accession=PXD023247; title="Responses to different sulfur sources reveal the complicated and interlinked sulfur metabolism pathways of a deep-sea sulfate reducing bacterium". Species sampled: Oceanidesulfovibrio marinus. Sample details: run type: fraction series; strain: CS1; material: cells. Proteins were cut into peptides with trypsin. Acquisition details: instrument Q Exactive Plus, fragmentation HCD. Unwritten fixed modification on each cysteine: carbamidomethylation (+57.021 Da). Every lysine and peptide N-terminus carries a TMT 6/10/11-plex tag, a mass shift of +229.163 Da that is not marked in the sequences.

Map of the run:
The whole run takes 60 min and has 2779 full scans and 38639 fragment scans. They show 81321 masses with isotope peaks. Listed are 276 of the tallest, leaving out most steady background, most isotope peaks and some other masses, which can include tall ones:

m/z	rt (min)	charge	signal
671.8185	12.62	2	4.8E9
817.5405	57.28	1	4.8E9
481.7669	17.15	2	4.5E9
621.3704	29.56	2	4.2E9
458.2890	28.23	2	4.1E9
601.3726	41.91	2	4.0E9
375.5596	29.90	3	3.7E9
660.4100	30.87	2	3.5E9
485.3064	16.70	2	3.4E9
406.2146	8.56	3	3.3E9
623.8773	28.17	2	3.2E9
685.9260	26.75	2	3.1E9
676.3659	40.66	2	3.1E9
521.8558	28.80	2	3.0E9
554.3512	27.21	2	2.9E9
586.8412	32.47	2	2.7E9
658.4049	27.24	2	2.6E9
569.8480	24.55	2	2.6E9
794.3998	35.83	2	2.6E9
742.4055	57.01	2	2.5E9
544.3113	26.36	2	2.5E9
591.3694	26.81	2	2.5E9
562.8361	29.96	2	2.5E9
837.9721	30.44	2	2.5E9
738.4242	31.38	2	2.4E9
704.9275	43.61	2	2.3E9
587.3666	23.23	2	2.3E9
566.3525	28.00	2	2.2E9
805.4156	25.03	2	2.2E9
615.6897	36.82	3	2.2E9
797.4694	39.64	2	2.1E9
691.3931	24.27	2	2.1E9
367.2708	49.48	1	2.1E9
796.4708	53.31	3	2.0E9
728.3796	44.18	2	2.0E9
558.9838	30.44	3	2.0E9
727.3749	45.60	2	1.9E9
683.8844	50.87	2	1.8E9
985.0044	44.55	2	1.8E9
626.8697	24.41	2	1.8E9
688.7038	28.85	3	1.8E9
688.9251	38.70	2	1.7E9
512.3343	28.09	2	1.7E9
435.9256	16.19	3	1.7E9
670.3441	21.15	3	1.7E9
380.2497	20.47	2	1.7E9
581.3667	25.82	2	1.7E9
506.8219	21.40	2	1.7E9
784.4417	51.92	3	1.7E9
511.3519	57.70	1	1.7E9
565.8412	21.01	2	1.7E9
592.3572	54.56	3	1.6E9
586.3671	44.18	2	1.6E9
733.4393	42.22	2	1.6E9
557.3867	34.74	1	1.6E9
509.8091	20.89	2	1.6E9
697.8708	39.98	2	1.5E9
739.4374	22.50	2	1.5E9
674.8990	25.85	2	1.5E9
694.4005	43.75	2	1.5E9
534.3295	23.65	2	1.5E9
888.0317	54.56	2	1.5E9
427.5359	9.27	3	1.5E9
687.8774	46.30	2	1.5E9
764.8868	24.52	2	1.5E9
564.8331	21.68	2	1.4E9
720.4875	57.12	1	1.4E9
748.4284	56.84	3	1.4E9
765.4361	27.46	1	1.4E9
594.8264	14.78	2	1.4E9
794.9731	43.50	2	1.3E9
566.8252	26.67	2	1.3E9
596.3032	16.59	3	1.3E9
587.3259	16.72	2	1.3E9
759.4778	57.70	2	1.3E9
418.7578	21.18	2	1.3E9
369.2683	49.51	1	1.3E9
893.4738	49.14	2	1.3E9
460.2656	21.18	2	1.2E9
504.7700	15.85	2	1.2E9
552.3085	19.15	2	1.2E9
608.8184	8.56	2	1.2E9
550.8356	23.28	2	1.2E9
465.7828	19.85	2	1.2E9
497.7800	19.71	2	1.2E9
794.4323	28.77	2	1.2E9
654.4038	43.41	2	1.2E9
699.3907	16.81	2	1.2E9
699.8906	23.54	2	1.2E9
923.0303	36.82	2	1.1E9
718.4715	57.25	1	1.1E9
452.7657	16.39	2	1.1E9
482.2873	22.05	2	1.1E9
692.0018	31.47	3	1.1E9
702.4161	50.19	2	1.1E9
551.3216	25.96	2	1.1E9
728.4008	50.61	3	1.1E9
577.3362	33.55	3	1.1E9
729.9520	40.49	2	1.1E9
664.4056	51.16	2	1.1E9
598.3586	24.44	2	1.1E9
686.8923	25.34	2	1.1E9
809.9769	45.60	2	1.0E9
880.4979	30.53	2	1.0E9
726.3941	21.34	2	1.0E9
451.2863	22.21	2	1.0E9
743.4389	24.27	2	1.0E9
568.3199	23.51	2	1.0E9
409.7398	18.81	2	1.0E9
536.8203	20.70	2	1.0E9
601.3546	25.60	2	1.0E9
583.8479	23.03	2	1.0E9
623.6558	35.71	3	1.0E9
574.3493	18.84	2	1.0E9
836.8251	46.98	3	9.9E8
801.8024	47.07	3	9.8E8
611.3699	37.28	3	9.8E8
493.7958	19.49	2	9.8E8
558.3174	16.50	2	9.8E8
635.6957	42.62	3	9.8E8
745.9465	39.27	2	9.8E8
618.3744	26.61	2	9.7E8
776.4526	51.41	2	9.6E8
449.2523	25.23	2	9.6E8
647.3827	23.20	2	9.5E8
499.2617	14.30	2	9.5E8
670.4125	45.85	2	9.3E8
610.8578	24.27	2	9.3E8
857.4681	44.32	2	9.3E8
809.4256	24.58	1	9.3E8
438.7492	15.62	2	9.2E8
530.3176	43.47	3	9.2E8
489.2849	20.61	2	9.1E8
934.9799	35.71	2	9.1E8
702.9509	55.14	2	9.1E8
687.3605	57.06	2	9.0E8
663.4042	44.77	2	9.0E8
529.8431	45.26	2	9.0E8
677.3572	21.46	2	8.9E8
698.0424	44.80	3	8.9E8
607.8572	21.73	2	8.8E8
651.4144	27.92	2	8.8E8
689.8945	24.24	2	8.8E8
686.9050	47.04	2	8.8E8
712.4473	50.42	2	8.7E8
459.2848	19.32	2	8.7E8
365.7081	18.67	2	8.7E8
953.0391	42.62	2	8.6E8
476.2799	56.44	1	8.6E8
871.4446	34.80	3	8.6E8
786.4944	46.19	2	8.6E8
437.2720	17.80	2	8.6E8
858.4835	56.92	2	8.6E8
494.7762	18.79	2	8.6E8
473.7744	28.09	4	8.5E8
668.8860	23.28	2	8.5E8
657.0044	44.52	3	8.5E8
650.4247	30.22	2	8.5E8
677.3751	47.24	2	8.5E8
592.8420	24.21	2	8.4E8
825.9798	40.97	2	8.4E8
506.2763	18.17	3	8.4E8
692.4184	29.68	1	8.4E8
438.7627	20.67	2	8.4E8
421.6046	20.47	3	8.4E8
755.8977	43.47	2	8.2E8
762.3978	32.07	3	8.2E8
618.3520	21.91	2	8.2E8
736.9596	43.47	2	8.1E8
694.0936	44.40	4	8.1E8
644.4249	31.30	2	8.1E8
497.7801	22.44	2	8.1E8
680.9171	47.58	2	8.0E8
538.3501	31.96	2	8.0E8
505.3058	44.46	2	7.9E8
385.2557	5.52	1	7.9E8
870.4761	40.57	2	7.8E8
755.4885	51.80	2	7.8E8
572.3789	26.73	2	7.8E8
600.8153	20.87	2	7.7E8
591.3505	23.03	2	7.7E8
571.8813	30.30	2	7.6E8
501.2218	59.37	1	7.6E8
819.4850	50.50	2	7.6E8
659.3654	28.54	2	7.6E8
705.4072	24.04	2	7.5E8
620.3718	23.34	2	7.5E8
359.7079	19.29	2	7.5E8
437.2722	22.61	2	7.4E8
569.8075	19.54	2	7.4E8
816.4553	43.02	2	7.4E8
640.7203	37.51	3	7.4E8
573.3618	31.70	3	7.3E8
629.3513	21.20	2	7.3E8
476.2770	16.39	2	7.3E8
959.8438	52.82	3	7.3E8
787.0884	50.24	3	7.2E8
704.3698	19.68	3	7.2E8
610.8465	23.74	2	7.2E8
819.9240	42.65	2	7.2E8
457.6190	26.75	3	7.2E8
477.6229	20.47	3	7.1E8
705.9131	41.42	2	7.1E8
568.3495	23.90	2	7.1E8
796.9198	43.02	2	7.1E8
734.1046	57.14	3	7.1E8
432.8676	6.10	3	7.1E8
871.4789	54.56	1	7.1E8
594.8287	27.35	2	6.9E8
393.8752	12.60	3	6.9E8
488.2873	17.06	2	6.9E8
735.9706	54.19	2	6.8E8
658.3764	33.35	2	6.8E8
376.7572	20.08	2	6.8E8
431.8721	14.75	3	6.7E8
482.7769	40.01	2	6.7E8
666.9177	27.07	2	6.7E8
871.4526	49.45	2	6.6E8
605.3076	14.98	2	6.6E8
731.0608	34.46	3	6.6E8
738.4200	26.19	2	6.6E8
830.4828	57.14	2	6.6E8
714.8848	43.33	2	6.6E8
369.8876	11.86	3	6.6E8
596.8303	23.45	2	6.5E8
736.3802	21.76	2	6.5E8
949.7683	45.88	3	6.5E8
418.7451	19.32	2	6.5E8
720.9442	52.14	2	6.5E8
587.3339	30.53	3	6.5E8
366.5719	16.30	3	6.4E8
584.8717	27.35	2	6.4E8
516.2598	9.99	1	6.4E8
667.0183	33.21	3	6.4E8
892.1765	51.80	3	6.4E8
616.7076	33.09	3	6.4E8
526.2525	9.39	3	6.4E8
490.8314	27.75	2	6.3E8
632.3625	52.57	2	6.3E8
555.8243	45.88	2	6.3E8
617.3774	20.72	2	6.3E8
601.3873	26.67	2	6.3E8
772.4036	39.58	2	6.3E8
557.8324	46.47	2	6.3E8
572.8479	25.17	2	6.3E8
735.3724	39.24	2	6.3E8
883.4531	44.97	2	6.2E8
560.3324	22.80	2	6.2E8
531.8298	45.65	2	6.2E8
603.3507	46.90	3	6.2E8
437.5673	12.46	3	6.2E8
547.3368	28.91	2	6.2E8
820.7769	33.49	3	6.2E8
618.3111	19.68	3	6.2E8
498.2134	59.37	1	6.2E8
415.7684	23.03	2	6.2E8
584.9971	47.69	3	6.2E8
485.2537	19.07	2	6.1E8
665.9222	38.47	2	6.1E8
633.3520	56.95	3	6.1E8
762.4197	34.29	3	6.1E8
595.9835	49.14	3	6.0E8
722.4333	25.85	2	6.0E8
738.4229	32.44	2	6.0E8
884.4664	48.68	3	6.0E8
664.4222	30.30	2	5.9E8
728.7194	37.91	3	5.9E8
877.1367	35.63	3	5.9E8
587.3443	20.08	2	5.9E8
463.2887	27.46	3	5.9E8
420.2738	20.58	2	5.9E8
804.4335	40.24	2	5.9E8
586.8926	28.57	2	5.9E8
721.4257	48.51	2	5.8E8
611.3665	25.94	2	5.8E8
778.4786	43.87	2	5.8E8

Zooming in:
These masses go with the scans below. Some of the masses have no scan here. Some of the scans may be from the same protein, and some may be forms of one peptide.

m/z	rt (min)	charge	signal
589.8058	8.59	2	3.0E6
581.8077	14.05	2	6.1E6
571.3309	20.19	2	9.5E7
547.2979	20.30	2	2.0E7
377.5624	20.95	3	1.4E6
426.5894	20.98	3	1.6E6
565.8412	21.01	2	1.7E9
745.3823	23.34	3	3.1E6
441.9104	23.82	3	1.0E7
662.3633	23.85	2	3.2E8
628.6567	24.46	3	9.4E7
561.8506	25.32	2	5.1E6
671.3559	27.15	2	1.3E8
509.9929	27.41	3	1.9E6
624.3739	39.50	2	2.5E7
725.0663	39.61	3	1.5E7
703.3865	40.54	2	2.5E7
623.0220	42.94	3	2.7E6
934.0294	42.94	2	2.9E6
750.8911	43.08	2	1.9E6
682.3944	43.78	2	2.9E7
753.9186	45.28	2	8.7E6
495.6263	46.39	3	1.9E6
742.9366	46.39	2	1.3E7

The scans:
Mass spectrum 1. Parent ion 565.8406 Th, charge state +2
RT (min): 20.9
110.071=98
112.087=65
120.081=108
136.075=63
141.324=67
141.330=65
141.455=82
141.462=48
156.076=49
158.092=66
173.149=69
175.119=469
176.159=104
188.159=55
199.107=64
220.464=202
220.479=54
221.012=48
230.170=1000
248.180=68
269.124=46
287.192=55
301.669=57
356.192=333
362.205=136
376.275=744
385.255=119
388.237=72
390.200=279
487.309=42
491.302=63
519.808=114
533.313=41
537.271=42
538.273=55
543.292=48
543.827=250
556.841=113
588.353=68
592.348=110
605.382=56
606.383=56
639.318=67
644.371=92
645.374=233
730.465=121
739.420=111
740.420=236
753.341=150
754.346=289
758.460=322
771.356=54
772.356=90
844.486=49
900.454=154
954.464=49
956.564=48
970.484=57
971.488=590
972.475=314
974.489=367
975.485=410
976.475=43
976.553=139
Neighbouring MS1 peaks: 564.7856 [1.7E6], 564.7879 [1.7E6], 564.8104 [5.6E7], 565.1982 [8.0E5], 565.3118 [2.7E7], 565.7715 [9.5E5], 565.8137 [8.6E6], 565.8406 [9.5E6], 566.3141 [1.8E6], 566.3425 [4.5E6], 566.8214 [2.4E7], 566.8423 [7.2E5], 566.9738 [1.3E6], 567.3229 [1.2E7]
Matched peaks: 112.087 imm(R-17); 158.092 y1-17; 175.119 y1; 230.170 whole tag; 287.192 b1; 356.192 y3-17; 388.237 b2; 487.309 b3; 556.841 parent-18^2; 588.353 b4; 644.371 y6; 645.374 b5; 730.465 a6; 758.460 b6; 844.486 y8; 956.564 b8
Sequence: GTVTGLPTR [99%]
Source protein: Small ribosomal subunit protein uS4 (rpsD, A0A6P1ZCP6)

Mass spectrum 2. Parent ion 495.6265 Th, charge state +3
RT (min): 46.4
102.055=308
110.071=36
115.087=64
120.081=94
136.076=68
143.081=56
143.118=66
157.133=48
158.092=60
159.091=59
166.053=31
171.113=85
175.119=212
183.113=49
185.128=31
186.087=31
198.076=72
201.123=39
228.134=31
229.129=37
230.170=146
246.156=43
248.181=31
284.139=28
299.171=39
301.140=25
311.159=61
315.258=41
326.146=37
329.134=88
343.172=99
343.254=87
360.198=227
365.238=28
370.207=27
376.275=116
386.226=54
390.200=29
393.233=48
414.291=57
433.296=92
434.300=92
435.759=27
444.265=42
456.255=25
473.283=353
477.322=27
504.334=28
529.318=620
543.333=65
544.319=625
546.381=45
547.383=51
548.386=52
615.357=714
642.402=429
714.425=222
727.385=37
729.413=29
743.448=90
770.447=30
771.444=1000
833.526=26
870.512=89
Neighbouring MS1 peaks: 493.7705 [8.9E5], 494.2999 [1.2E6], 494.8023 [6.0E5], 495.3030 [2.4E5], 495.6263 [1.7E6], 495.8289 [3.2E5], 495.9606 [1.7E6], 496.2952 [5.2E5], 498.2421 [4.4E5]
Matched peaks: 102.055 imm(E); 115.087 internal AA-28; 143.081 internal AA; 143.118 internal VA-28; 157.133 internal AL-28; 158.092 y1-17; 171.113 internal VA; 175.119 y1; 185.128 internal AL; 186.087 internal NA; 228.134 internal LN; 229.129 y2-17; 230.170 whole tag; 246.156 y2; 299.171 internal ALN; 315.258 a1; 343.172 y3-17; 343.254 b1; 360.198 y3; 370.207 internal AALN; 414.291 b2; 456.255 y4-17; 473.283 y4; 529.318 b3; 544.319 y5; 615.357 y6; 642.402 b4; 714.425 y7; 743.448 a5; 771.444 b5; 870.512 b6
Sequence: LADLEVAALNAR [99%]
Source protein: GTPase HflX (hflX, A0ABX6NIN2)

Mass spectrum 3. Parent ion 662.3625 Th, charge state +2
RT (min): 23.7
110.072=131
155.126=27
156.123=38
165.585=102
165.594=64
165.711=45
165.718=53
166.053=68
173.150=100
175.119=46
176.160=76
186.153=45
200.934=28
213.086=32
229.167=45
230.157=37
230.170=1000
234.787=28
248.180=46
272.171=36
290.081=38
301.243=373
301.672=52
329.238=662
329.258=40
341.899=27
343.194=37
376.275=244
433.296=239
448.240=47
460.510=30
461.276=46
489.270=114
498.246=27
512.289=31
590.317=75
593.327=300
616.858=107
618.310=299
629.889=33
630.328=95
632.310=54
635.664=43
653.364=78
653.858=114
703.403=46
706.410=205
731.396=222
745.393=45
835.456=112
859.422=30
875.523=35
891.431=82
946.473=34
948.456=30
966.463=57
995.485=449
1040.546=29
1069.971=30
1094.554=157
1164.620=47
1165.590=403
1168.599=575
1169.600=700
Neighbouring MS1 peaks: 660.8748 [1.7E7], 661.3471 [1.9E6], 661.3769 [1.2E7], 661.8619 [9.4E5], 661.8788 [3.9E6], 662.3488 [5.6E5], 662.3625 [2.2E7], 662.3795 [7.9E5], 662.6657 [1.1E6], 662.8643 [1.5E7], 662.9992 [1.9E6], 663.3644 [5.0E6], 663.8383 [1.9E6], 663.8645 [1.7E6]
Matched peaks: 230.170 whole tag; 290.081 internal CE; 301.243 a1; 329.238 b1; 376.275 y1; 433.296 y2; 461.276 a2; 489.270 b2; 498.246 y6^2; 590.317 a3; 593.327 y3; 618.310 b3; 703.403 a4; 706.410 y4; 731.396 b4; 835.456 y5; 891.431 b5; 948.456 b6; 995.485 y6
Sequence: VCEICGK [99%]
Source protein: Large ribosomal subunit protein bL28 (rpmB, A0A6P1ZFI5)

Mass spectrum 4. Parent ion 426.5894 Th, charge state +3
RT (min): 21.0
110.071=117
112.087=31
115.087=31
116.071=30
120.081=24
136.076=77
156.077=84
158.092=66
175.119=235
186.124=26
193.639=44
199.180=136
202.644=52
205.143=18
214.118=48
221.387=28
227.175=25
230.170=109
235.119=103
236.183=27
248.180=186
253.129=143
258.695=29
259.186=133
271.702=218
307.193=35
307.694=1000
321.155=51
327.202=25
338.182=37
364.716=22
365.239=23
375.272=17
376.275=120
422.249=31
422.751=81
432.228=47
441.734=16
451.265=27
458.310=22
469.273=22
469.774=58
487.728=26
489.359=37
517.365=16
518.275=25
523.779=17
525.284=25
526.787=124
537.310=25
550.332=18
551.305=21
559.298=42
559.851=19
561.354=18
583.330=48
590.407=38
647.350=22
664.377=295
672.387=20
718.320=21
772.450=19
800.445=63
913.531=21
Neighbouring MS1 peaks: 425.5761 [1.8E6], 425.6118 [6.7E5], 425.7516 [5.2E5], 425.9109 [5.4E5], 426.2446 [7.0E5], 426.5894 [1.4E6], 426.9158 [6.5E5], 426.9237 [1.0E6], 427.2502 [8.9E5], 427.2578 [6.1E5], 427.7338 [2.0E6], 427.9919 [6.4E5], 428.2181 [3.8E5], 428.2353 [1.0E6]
Matched peaks: 112.087 imm(R-17); 136.076 imm(Y); 158.092 y1-17; 175.119 y1; 186.124 internal NV-28; 193.639 b1^2; 214.118 internal NV; 230.170 whole tag; 307.694 b3^2; 321.155 y2-17; 327.202 internal NVI; 338.182 y2; 364.716 b4^2; 451.265 y3; 550.332 y4; 647.350 y5-17; 664.377 y5
Sequence: RLDNVIYR [99%]
Source protein: Small ribosomal subunit protein uS4 (rpsD, A0A6P1ZCP6)

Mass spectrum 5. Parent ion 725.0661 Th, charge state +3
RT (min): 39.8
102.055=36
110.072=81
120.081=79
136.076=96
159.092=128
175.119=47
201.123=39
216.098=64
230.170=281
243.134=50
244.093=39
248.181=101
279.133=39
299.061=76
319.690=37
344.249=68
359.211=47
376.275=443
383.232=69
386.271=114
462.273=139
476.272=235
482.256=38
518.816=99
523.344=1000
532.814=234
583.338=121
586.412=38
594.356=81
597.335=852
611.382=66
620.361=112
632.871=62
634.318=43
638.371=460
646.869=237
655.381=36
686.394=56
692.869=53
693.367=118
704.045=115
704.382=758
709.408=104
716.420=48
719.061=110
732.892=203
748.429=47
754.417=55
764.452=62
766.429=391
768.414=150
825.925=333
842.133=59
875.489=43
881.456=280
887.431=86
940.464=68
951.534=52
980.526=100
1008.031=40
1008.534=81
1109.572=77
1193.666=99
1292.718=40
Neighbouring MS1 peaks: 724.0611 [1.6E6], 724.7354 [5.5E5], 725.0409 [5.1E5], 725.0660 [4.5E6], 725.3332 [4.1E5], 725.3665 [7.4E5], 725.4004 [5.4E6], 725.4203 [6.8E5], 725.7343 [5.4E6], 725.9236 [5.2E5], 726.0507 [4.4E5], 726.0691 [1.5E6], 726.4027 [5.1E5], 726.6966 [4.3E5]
Matched peaks: 102.055 imm(E); 120.081 imm(F); 159.092 imm(W); 230.170 whole tag; 243.134 internal LE; 244.093 internal DGA; 319.690 y3^2; 376.275 y1; 383.232 b5^2; 386.271 b1; 476.272 b6^2; 482.256 y7-17^2; 523.344 y2; 532.814 b7^2; 594.356 b3-17; 597.335 b8^2; 611.382 b3; 620.361 y3-18; 638.371 y3; 646.869 b9^2; 704.382 b10^2; 709.408 y4; 719.061 parent-18^3; 732.892 b11^2; 748.429 b5-17; 766.429 y5; 768.414 b12^2; 825.925 b13^2; 881.456 y6; 951.534 b6; 980.526 y7; 1109.572 y8; 1193.666 b8
Sequence: RPQPGWLEVDGAN(+0.98)FK [99%]
Source protein: Small ribosomal subunit protein uS4 (rpsD, A0A6P1ZCP6)

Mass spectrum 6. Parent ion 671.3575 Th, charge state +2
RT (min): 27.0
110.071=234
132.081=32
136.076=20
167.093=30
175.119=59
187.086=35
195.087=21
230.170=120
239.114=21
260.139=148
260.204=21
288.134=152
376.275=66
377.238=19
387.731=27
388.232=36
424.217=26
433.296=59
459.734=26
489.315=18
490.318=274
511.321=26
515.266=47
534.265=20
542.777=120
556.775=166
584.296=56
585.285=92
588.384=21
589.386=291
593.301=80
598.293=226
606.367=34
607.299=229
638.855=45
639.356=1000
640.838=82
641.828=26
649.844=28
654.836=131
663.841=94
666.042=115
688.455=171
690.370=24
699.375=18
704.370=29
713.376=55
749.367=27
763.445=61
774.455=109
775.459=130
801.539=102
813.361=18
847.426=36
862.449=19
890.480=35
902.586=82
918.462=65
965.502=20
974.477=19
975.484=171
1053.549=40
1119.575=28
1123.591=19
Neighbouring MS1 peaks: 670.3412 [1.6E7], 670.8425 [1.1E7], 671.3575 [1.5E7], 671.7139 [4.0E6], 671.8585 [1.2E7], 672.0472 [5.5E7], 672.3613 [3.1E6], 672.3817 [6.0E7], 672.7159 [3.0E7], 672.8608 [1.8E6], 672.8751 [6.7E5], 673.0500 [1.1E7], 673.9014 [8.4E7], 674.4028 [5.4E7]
Matched peaks: 136.076 imm(Y); 175.119 y1; 230.170 whole tag; 515.266 b3-64; 639.356 parent-64^2; 749.367 b5-64; 763.445 y6; 813.361 b5; 862.449 b6-64; 965.502 y8
Sequence: M(+15.99)SDYAIQLR [90%]
Source protein: Small ribosomal subunit protein uS4 (rpsD, A0A6P1ZCP6)
Likely co-fragmented peptide: FQGGNNAGHTLVVGGK/3 at m/z 672.05, with 376.275 y1; 433.296 y2; 490.318 y3; 589.386 y4; 688.455 y5; 801.539 y6; 847.426 b6; 902.586 y7; 918.462 b7; 975.484 b8

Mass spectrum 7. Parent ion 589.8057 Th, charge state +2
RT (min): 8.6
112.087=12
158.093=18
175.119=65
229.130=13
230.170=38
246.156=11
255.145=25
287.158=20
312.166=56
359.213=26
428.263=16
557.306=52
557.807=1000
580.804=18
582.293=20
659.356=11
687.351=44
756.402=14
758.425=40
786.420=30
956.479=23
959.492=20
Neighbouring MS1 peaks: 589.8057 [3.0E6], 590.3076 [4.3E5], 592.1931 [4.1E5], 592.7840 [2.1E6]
Matched peaks: 112.087 imm(R-17); 158.093 y1-17; 175.119 y1; 229.130 y2-17; 230.170 whole tag; 246.156 y2; 359.213 b1; 428.263 y4-64; 557.306 y5-64; 557.807 parent-64^2; 580.804 parent-18^2; 659.356 a4; 687.351 b4; 756.402 y7-64; 758.425 a5; 786.420 b5
Sequence: EAQEVM(+15.99)AR [90%]
Source protein: Small ribosomal subunit protein uS4 (rpsD, A0A6P1ZCP6)

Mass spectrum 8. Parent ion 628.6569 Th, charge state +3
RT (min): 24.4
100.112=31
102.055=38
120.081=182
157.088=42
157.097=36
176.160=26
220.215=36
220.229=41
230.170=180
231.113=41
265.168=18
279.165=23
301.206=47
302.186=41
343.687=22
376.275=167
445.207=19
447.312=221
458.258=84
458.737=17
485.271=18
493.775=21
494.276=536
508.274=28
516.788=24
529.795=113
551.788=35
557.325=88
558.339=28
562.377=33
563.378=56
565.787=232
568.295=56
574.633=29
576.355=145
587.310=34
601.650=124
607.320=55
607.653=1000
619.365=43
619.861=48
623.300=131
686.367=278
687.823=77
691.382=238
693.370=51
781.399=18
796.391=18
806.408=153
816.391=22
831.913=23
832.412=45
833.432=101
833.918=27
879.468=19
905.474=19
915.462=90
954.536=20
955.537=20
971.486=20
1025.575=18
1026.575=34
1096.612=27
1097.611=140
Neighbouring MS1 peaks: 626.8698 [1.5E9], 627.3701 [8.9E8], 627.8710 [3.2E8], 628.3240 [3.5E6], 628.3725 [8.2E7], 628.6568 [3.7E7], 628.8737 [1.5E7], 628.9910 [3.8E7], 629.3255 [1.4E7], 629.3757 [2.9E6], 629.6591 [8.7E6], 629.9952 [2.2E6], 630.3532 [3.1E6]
Matched peaks: nothing assigned
Sequence: no reliable match

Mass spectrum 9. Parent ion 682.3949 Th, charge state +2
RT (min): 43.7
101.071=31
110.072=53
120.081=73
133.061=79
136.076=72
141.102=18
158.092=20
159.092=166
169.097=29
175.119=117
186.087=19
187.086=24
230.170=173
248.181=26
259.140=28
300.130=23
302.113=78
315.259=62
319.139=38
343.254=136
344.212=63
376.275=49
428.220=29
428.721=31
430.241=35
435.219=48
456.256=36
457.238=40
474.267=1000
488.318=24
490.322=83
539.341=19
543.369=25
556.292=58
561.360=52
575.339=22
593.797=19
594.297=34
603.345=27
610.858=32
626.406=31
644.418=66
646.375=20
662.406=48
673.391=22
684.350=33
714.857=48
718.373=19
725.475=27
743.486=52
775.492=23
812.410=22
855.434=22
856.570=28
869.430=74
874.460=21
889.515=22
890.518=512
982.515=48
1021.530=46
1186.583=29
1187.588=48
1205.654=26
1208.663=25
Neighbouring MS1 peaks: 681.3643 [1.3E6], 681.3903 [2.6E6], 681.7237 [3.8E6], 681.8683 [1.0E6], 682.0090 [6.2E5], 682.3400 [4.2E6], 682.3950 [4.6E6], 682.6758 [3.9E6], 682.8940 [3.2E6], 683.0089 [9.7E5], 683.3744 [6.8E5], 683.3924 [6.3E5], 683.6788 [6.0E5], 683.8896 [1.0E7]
Matched peaks: 120.081 imm(F); 158.092 y1-17; 175.119 y1; 230.170 whole tag; 259.140 y2-17; 315.259 a1; 343.254 b1; 456.256 y4-18; 457.238 y4-17; 474.267 y4; 490.322 b2; 561.360 b3; 662.406 b4; 673.391 parent-18^2; 775.492 b5; 874.460 y8; 890.518 b6; 1021.530 y9
Sequence: LFATLDPTTR [99%]
Source protein: GTPase HflX (hflX, A0ABX6NIN2)

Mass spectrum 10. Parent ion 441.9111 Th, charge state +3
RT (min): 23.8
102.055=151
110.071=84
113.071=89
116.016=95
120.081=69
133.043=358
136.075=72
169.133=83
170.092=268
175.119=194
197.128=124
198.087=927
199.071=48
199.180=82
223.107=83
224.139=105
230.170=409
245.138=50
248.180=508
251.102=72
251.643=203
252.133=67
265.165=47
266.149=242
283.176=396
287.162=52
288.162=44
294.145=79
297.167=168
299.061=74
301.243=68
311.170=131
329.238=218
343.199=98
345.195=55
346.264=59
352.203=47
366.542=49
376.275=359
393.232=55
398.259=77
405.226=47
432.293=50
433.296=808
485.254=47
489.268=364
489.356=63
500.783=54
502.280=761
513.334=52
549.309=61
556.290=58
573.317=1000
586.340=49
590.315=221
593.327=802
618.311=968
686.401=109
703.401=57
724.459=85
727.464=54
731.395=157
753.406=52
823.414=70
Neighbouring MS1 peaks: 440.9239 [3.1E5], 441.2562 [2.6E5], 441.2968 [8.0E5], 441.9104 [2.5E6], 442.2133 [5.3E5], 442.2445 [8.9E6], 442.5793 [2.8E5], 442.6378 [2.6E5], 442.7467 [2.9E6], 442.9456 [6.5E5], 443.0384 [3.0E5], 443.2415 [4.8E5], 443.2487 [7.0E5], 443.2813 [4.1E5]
Same neutral mass as scan 3, in a different charge state and at about the same time. Recurring here: that scan's b1, b2, b3, b4, y1, y2 and y3.
Matched peaks: 102.055 imm(E); 133.043 imm(C(cam)); 230.170 whole tag; 297.167 y3^2; 301.243 a1; 329.238 b1; 345.195 y4-17^2; 376.275 y1; 433.296 y2; 489.268 b2; 590.315 a3; 593.327 y3; 618.311 b3; 703.401 a4; 731.395 b4
Sequence: VCEICGK [99%]
Source protein: Large ribosomal subunit protein bL28 (rpmB, A0A6P1ZFI5)

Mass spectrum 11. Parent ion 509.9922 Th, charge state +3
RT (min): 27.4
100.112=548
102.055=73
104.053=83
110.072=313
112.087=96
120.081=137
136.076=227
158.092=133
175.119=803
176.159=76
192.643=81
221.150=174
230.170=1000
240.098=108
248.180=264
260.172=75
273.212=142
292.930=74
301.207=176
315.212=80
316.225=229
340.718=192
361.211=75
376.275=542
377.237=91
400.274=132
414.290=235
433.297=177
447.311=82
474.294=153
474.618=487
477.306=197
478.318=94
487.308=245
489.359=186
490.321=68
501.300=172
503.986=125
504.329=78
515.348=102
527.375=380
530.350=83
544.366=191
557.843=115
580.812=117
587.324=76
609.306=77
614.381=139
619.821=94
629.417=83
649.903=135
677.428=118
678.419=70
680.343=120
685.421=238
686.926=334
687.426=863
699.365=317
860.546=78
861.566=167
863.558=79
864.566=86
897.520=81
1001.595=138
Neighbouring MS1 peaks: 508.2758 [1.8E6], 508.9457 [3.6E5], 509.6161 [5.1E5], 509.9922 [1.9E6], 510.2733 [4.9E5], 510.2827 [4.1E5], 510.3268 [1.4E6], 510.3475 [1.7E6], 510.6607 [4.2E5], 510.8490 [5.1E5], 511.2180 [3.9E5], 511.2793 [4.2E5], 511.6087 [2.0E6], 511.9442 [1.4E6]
Matched peaks: 102.055 imm(E); 112.087 imm(R-17); 158.092 y1-17; 175.119 y1; 230.170 whole tag; 273.212 a1; 301.207 b1; 316.225 y3^2; 414.290 b2; 501.300 y7^2; 503.986 parent-18^3; 515.348 y2-17; 527.375 b3; 557.843 y8^2; 614.381 y9^2; 677.428 b9^2; 897.520 b7; 1001.595 y7
Sequence: ALLPSGEVKR [65%] / none of these [35%]
Source protein: Large ribosomal subunit protein bL28 (rpmB, A0A6P1ZFI5), if the peptide is right

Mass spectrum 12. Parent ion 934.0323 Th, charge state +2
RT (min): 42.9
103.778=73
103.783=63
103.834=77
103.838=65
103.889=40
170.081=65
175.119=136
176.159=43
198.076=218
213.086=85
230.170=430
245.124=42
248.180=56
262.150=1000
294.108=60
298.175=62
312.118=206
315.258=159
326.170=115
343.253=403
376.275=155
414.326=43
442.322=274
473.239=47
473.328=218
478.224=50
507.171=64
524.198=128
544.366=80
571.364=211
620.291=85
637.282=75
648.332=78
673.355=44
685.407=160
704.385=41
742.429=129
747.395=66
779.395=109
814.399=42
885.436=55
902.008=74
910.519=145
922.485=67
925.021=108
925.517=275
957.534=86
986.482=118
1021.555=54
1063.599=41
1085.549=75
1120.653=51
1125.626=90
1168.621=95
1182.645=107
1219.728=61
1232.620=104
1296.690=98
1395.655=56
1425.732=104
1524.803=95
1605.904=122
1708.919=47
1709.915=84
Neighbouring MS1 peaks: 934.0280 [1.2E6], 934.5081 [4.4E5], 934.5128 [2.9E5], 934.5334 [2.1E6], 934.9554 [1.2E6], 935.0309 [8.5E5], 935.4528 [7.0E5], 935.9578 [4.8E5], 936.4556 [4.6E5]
Matched peaks: 175.119 y1; 230.170 whole tag; 245.124 y2-17; 262.150 y2; 315.258 a1; 343.253 b1; 414.326 a2; 442.322 b2; 478.224 y4; 571.364 b3; 648.332 y6; 685.407 b4; 742.429 b5; 747.395 y7; 910.519 b7; 925.021 parent-18^2; 925.517 parent-17^2; 957.534 y9; 1120.653 b9; 1125.626 y11; 1182.645 y12; 1219.728 b10; 1296.690 y13; 1425.732 y14; 1524.803 y15; 1605.904 b14
Sequence: LVENGPAPLVAVTDSR [99%]
Source protein: Type I restriction enzyme HsdR N-terminal domain-containing protein (E8L03_15005, A0ABX6NHU2)

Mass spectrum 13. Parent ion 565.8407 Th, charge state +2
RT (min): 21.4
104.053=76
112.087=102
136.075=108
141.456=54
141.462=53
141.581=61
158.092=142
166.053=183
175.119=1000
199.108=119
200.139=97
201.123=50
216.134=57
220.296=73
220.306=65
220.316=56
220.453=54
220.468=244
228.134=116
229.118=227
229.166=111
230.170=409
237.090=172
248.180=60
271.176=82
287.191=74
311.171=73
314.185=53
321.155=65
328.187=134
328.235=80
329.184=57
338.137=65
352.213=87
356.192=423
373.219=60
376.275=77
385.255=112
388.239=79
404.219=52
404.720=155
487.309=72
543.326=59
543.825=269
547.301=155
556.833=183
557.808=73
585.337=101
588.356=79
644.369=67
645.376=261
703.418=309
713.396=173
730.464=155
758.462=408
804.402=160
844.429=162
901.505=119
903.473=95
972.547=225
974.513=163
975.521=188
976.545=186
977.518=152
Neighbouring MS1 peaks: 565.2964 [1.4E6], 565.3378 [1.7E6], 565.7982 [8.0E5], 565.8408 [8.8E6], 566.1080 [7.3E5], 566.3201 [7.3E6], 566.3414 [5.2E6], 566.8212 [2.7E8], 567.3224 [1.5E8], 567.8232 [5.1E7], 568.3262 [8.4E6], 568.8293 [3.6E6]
Same precursor as scan 1. Recurring here: scan 1's b1, b2, b3, b4, b5, b6, y1 and y6.
Matched peaks: 112.087 imm(R-17); 158.092 y1-17; 175.119 y1; 230.170 whole tag; 287.191 b1; 356.192 y3-17; 373.219 y3; 388.239 b2; 487.309 b3; 543.326 y5; 556.833 parent-18^2; 588.356 b4; 644.369 y6; 645.376 b5; 730.464 a6; 758.462 b6
Sequence: GTVTGLPTR [99%]
Source protein: Small ribosomal subunit protein uS4 (rpsD, A0A6P1ZCP6)

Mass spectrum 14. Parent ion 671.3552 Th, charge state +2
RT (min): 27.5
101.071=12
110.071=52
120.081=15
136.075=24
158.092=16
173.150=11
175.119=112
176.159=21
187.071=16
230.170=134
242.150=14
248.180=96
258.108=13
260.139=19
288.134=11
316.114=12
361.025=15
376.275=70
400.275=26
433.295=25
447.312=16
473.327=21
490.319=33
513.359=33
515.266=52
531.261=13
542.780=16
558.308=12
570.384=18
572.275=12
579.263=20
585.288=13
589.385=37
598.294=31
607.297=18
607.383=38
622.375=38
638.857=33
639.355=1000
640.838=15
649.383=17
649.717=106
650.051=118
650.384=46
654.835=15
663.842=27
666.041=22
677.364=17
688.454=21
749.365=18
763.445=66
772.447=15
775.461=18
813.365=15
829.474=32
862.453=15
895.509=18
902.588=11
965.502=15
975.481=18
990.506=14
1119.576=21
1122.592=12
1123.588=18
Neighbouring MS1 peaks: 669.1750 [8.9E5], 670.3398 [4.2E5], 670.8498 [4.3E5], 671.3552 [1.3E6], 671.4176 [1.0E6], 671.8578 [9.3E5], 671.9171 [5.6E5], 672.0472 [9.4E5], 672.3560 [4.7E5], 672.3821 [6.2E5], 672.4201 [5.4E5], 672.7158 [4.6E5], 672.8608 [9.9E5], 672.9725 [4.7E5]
The same precursor as scan 6. Recurring here: scan 6's b5, y1, y6 and y8.
Matched peaks: 101.071 imm(Q); 136.075 imm(Y); 158.092 y1-17; 175.119 y1; 230.170 whole tag; 515.266 b3-64; 579.263 b3; 639.355 parent-64^2; 749.365 b5-64; 763.445 y6; 813.365 b5; 862.453 b6-64; 965.502 y8; 990.506 b7-64
Sequence: M(+15.99)SDYAIQLR [90%]
Source protein: Small ribosomal subunit protein uS4 (rpsD, A0A6P1ZCP6)
Likely co-fragmented peptide: FQGGNNAGHTLVVGGK/3 at m/z 672.05, with 376.275 y1; 433.295 y2; 490.319 y3; 589.385 y4; 688.454 y5; 902.588 y7; 975.481 b8

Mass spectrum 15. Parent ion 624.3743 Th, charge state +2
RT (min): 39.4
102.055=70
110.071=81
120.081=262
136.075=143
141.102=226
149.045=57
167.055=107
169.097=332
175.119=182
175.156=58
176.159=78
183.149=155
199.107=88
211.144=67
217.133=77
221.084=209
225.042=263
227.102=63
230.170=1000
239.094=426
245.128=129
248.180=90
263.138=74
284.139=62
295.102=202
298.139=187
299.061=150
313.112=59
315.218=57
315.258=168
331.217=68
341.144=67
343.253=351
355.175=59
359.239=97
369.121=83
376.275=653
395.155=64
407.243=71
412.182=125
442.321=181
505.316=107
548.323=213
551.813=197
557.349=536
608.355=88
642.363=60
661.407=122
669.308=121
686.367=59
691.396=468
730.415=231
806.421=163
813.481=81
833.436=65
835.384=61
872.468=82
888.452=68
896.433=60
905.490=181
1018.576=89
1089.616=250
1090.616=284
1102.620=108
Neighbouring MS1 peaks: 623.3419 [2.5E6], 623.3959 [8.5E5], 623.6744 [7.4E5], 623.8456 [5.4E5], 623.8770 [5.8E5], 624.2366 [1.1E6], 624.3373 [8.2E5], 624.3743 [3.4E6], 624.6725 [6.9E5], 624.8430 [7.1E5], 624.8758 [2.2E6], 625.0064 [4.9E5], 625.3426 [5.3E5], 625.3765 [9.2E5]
Matched peaks: nothing assigned
Sequence: unassigned

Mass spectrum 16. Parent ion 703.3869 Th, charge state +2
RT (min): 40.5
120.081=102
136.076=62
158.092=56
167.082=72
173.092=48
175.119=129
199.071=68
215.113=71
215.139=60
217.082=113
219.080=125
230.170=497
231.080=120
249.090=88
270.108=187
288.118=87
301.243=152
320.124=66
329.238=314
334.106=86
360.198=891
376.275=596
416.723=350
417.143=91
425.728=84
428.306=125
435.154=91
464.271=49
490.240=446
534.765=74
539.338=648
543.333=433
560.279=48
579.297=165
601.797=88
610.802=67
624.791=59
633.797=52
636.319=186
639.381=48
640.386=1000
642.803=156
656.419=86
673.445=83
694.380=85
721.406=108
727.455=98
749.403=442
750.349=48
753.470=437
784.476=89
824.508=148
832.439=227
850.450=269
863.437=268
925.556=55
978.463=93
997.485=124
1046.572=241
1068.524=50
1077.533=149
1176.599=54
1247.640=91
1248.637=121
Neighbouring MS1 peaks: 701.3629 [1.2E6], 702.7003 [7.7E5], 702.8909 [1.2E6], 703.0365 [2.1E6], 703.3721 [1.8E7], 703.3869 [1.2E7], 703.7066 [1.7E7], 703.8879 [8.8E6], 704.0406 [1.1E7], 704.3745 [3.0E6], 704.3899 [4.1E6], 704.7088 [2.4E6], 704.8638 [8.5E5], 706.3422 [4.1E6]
Matched peaks: 120.081 imm(F); 158.092 y1-17; 175.119 y1; 215.113 y2-17; 230.170 whole tag; 301.243 a1; 320.124 internal GFD; 329.238 b1; 360.198 y4; 428.306 b2; 543.333 b3; 656.419 b4; 694.380 parent-18^2; 727.455 b5; 750.349 y8; 784.476 b6; 863.437 y9; 978.463 y10; 1046.572 b8; 1077.533 y11
Sequence: VVDLAGFDGAGR [99%]
Source protein: Type I restriction enzyme HsdR N-terminal domain-containing protein (E8L03_15005, A0ABX6NHU2)

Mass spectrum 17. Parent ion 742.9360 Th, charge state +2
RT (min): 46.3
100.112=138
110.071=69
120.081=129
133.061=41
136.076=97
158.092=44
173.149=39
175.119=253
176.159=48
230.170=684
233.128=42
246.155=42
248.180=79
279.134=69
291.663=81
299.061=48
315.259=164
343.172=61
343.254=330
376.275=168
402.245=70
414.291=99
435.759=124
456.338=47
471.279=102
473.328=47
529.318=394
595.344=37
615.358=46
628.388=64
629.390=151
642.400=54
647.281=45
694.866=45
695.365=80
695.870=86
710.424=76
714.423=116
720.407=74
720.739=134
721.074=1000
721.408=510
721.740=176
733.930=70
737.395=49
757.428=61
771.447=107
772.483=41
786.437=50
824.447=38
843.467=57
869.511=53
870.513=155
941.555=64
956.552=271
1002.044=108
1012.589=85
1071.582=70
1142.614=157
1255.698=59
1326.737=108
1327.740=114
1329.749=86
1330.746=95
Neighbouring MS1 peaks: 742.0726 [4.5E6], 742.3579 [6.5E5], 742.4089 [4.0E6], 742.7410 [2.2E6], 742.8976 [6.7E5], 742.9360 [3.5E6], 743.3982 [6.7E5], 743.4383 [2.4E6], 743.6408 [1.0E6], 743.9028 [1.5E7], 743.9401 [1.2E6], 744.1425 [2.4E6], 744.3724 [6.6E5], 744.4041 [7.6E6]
The same neutral mass as scan 2, in a different charge state and at about the same time. Shared peaks include that scan's b3, b4, b5, b6, y1, y2, y6 and y7.
Matched peaks: 158.092 y1-17; 175.119 y1; 230.170 whole tag; 246.155 y2; 315.259 a1; 343.172 y3-17; 343.254 b1; 414.291 b2; 529.318 b3; 615.358 y6; 642.400 b4; 714.423 y7; 733.930 parent-18^2; 771.447 b5; 843.467 y8; 870.513 b6; 941.555 b7; 956.552 y9; 1012.589 b8; 1071.582 y10; 1142.614 y11
Sequence: LADLEVAALNAR [99%]
Source protein: GTPase HflX (hflX, A0ABX6NIN2)

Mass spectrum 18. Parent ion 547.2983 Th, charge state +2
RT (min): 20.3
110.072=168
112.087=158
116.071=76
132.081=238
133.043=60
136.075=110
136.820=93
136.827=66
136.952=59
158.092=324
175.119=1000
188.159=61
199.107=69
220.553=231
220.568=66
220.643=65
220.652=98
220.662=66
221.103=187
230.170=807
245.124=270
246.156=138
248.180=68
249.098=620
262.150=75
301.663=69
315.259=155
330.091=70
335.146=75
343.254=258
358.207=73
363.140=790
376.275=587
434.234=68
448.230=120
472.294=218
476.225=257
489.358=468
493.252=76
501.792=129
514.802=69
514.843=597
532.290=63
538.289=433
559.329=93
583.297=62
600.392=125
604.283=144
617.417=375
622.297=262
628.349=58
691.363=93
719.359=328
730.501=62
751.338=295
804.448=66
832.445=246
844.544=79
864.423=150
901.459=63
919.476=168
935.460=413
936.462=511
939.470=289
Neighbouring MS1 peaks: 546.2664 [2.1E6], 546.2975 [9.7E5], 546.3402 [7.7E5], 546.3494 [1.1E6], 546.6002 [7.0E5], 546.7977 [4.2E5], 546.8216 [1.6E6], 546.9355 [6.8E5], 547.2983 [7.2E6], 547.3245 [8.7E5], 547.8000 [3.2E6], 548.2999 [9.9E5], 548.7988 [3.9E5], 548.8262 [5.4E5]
Matched peaks: 112.087 imm(R-17); 133.043 imm(C(cam)); 158.092 y1-17; 175.119 y1; 230.170 whole tag; 245.124 y2-17; 262.150 y2; 315.259 a1; 343.254 b1; 358.207 y3-17; 472.294 b2; 538.289 parent-18^2; 559.329 b3; 604.283 y5-18; 622.297 y5; 691.363 a4; 719.359 b4; 751.338 y6; 804.448 a5; 832.445 b5; 901.459 b6-18; 919.476 b6
Sequence: IESCLSR [99%]
Source protein: Dihydrofolate synthase/folylpolyglutamate synthase (E8L03_10855, A0ABX6NFM5)

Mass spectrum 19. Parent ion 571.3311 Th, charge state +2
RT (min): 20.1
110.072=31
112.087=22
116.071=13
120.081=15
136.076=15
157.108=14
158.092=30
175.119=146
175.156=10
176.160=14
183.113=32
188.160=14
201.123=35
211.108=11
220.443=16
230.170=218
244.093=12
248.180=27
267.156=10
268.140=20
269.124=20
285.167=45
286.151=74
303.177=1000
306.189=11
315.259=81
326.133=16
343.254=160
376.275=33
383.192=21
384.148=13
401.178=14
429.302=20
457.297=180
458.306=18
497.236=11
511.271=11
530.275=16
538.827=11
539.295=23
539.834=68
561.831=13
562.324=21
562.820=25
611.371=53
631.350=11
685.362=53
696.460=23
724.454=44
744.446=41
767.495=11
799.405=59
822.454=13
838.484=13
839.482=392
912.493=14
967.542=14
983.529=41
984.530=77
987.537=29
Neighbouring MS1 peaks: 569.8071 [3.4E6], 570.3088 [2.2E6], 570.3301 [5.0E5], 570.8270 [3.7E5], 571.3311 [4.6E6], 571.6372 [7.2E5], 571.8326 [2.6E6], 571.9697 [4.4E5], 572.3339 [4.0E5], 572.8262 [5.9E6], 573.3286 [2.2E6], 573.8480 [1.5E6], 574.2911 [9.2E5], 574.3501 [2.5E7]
Matched peaks: 112.087 imm(R-17); 157.108 y1-18; 158.092 y1-17; 175.119 y1; 230.170 whole tag; 244.093 internal DQ; 269.124 internal NPG; 285.167 y2-18; 286.151 y2-17; 303.177 y2; 315.259 a1; 343.254 b1; 383.192 internal PGID; 401.178 y3-17; 429.302 a2; 457.297 b2; 562.324 parent-18^2; 562.820 parent-17^2; 611.371 b4; 685.362 y6; 696.460 a5; 724.454 b5; 799.405 y7; 822.454 b6-17; 839.482 b6; 967.542 b7
Sequence: INPGIDQR [99%]
Source protein: SEL1-like repeat protein (E8L03_04205, A0ABX6NC54)

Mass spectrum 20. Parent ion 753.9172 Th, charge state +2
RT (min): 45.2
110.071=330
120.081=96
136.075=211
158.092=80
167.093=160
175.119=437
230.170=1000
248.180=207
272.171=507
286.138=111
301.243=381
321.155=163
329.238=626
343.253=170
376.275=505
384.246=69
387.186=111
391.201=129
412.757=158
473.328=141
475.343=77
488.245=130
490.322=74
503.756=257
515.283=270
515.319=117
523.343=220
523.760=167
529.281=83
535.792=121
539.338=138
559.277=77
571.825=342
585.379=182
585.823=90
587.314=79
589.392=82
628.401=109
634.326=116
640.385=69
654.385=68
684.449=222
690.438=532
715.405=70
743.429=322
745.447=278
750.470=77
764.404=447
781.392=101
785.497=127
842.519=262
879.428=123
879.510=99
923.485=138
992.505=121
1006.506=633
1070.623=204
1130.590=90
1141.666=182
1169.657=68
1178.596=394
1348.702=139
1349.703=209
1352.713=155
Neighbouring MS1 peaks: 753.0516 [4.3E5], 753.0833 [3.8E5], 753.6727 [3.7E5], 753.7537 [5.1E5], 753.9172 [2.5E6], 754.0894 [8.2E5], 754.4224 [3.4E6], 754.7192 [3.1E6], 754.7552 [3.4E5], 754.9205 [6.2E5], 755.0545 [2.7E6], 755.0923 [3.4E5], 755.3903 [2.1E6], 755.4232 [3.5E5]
Matched peaks: 136.075 imm(Y); 158.092 y1-17; 175.119 y1; 230.170 whole tag; 301.243 a1; 321.155 y2-17; 329.238 b1; 488.245 y9-17^2; 515.319 b2; 628.401 b3; 743.429 b4; 764.404 y7; 879.428 y8; 1169.657 b9; 1178.596 y10
Sequence: VWLDAANAVYR [99%]
Source protein: Dihydrofolate synthase/folylpolyglutamate synthase (E8L03_10855, A0ABX6NFM5)

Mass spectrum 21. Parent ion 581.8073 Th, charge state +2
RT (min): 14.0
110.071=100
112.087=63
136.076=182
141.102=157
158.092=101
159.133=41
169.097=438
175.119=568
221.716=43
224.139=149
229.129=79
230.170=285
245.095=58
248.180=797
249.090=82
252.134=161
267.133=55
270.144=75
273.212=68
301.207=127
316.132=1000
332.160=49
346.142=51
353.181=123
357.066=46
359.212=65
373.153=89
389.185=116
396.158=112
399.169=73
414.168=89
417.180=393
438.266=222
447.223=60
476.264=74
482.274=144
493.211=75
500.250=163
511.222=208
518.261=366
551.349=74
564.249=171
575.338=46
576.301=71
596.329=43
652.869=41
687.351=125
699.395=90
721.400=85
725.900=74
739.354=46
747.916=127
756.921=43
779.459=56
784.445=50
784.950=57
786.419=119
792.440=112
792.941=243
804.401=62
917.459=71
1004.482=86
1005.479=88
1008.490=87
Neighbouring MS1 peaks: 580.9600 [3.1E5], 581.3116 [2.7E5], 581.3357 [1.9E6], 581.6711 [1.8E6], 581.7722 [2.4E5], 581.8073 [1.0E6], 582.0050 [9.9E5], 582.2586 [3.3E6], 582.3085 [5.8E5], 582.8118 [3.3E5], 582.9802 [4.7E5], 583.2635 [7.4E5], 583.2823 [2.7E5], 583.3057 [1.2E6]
Compared with scan 7, the neutral mass is about 16.00 Da lighter. Shared peaks include that scan's b1, b4, b5 and y1.
Matched peaks: 112.087 imm(R-17); 158.092 y1-17; 175.119 y1; 229.129 y2-17; 230.170 whole tag; 359.212 b1; 476.264 y4; 687.351 b4; 786.419 b5; 804.401 y7; 917.459 b6
Sequence: EAQEVMAR [75%] / none of these [25%]
Source protein: Small ribosomal subunit protein uS4 (rpsD, A0A6P1ZCP6), if the peptide is right

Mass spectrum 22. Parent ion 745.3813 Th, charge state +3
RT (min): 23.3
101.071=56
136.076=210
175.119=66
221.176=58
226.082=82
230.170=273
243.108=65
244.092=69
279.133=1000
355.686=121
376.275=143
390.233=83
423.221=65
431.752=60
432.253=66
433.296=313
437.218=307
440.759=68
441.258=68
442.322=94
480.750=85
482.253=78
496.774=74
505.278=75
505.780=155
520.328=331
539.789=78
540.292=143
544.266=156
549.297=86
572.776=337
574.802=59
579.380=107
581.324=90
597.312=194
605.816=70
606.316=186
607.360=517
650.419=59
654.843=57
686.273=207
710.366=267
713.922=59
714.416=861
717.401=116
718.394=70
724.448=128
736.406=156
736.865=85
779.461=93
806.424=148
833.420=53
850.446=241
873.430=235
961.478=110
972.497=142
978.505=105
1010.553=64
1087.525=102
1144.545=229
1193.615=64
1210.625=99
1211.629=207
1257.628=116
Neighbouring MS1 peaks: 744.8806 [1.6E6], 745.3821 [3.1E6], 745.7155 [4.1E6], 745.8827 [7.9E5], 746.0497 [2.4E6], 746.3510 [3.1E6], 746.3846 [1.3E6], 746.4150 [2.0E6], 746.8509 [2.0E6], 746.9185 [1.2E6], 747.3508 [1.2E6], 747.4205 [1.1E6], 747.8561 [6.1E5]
Matched peaks: nothing assigned
Sequence: no confident match

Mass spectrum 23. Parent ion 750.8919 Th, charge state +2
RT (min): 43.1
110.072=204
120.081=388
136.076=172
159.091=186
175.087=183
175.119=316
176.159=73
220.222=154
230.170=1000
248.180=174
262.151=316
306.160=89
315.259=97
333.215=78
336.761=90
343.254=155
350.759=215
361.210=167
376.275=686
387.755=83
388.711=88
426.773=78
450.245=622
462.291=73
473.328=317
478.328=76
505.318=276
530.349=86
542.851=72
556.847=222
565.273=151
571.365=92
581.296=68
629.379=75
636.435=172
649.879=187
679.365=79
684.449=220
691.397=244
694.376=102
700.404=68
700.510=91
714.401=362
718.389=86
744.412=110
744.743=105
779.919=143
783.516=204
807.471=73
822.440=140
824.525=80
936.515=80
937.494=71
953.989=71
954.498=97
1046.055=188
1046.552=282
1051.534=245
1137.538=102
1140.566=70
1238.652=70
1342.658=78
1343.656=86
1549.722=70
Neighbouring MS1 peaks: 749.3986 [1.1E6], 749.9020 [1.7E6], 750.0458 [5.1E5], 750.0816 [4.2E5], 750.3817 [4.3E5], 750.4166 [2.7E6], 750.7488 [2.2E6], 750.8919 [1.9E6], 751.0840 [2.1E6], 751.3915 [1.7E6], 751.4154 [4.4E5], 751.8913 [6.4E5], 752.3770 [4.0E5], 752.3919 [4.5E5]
Matched peaks: 120.081 imm(F); 136.076 imm(Y); 175.119 y1; 230.170 whole tag; 333.215 a1; 361.210 b1; 450.245 y3; 565.273 y4; 581.296 b3; 694.376 b4; 807.471 b5; 936.515 b6; 1051.534 b7; 1140.566 y9
Sequence: MYGILEDQFR [99%]
Source protein: Small ribosomal subunit protein uS4 (rpsD, A0A6P1ZCP6)

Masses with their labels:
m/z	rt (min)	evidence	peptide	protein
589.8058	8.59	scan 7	EAQEVM(+15.99)AR	rpsD
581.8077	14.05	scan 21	EAQEVMAR (uncertain)	rpsD, if the peptide is right
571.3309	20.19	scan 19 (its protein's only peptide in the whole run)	INPGIDQR	SEL1-like repeat protein (A0ABX6NC54) (rests on one peptide)
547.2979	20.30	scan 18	IESCLSR	Dihydrofolate synthase/folylpolyglutamate synthase (A0ABX6NFM5)
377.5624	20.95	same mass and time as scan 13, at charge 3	GTVTGLPTR	rpsD
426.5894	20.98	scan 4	RLDNVIYR	rpsD
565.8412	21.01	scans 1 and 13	GTVTGLPTR	rpsD
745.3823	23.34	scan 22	unknown	-
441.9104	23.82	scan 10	VCEICGK	rpmB
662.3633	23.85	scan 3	VCEICGK	rpmB
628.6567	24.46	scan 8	unknown	-
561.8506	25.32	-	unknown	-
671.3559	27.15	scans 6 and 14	M(+15.99)SDYAIQLR	rpsD
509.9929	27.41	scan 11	ALLPSGEVKR (uncertain)	rpmB, if the peptide is right
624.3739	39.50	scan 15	unknown	-
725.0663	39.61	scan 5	RPQPGWLEVDGAN(+0.98)FK	rpsD
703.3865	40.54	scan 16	VVDLAGFDGAGR	Type I restriction enzyme HsdR N-terminal domain-containing protein (A0ABX6NHU2)
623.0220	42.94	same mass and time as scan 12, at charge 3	LVENGPAPLVAVTDSR	Type I restriction enzyme HsdR N-terminal domain-containing protein (A0ABX6NHU2)
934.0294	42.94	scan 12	LVENGPAPLVAVTDSR	Type I restriction enzyme HsdR N-terminal domain-containing protein (A0ABX6NHU2)
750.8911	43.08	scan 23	MYGILEDQFR	rpsD
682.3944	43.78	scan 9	LFATLDPTTR	hflX
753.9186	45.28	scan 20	VWLDAANAVYR	Dihydrofolate synthase/folylpolyglutamate synthase (A0ABX6NFM5)
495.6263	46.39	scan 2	LADLEVAALNAR	hflX
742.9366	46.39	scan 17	LADLEVAALNAR	hflX

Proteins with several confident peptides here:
- Scans 1, 4, 5, 6, 7, 13, 14 and 23: 6 peptides of Small ribosomal subunit protein uS4 (rpsD, A0A6P1ZCP6). These scans cover residues 50-58, 66-75, 99-106 and 159-190 of its 208 residues. Scan 21 may belong here too.
- Scans 2, 9 and 17: 2 peptides of GTPase HflX (hflX, A0ABX6NIN2). These scans cover residues 273-284 and 438-447 of its 579 residues.
- Scans 12 and 16: 2 peptides of Type I restriction enzyme HsdR N-terminal domain-containing protein (E8L03_15005, A0ABX6NHU2). These scans cover residues 64-75 and 100-115 of its 205 residues.
- Scans 18 and 20: 2 peptides of Dihydrofolate synthase/folylpolyglutamate synthase (E8L03_10855, A0ABX6NFM5). These scans cover residues 33-39 and 122-132 of its 461 residues.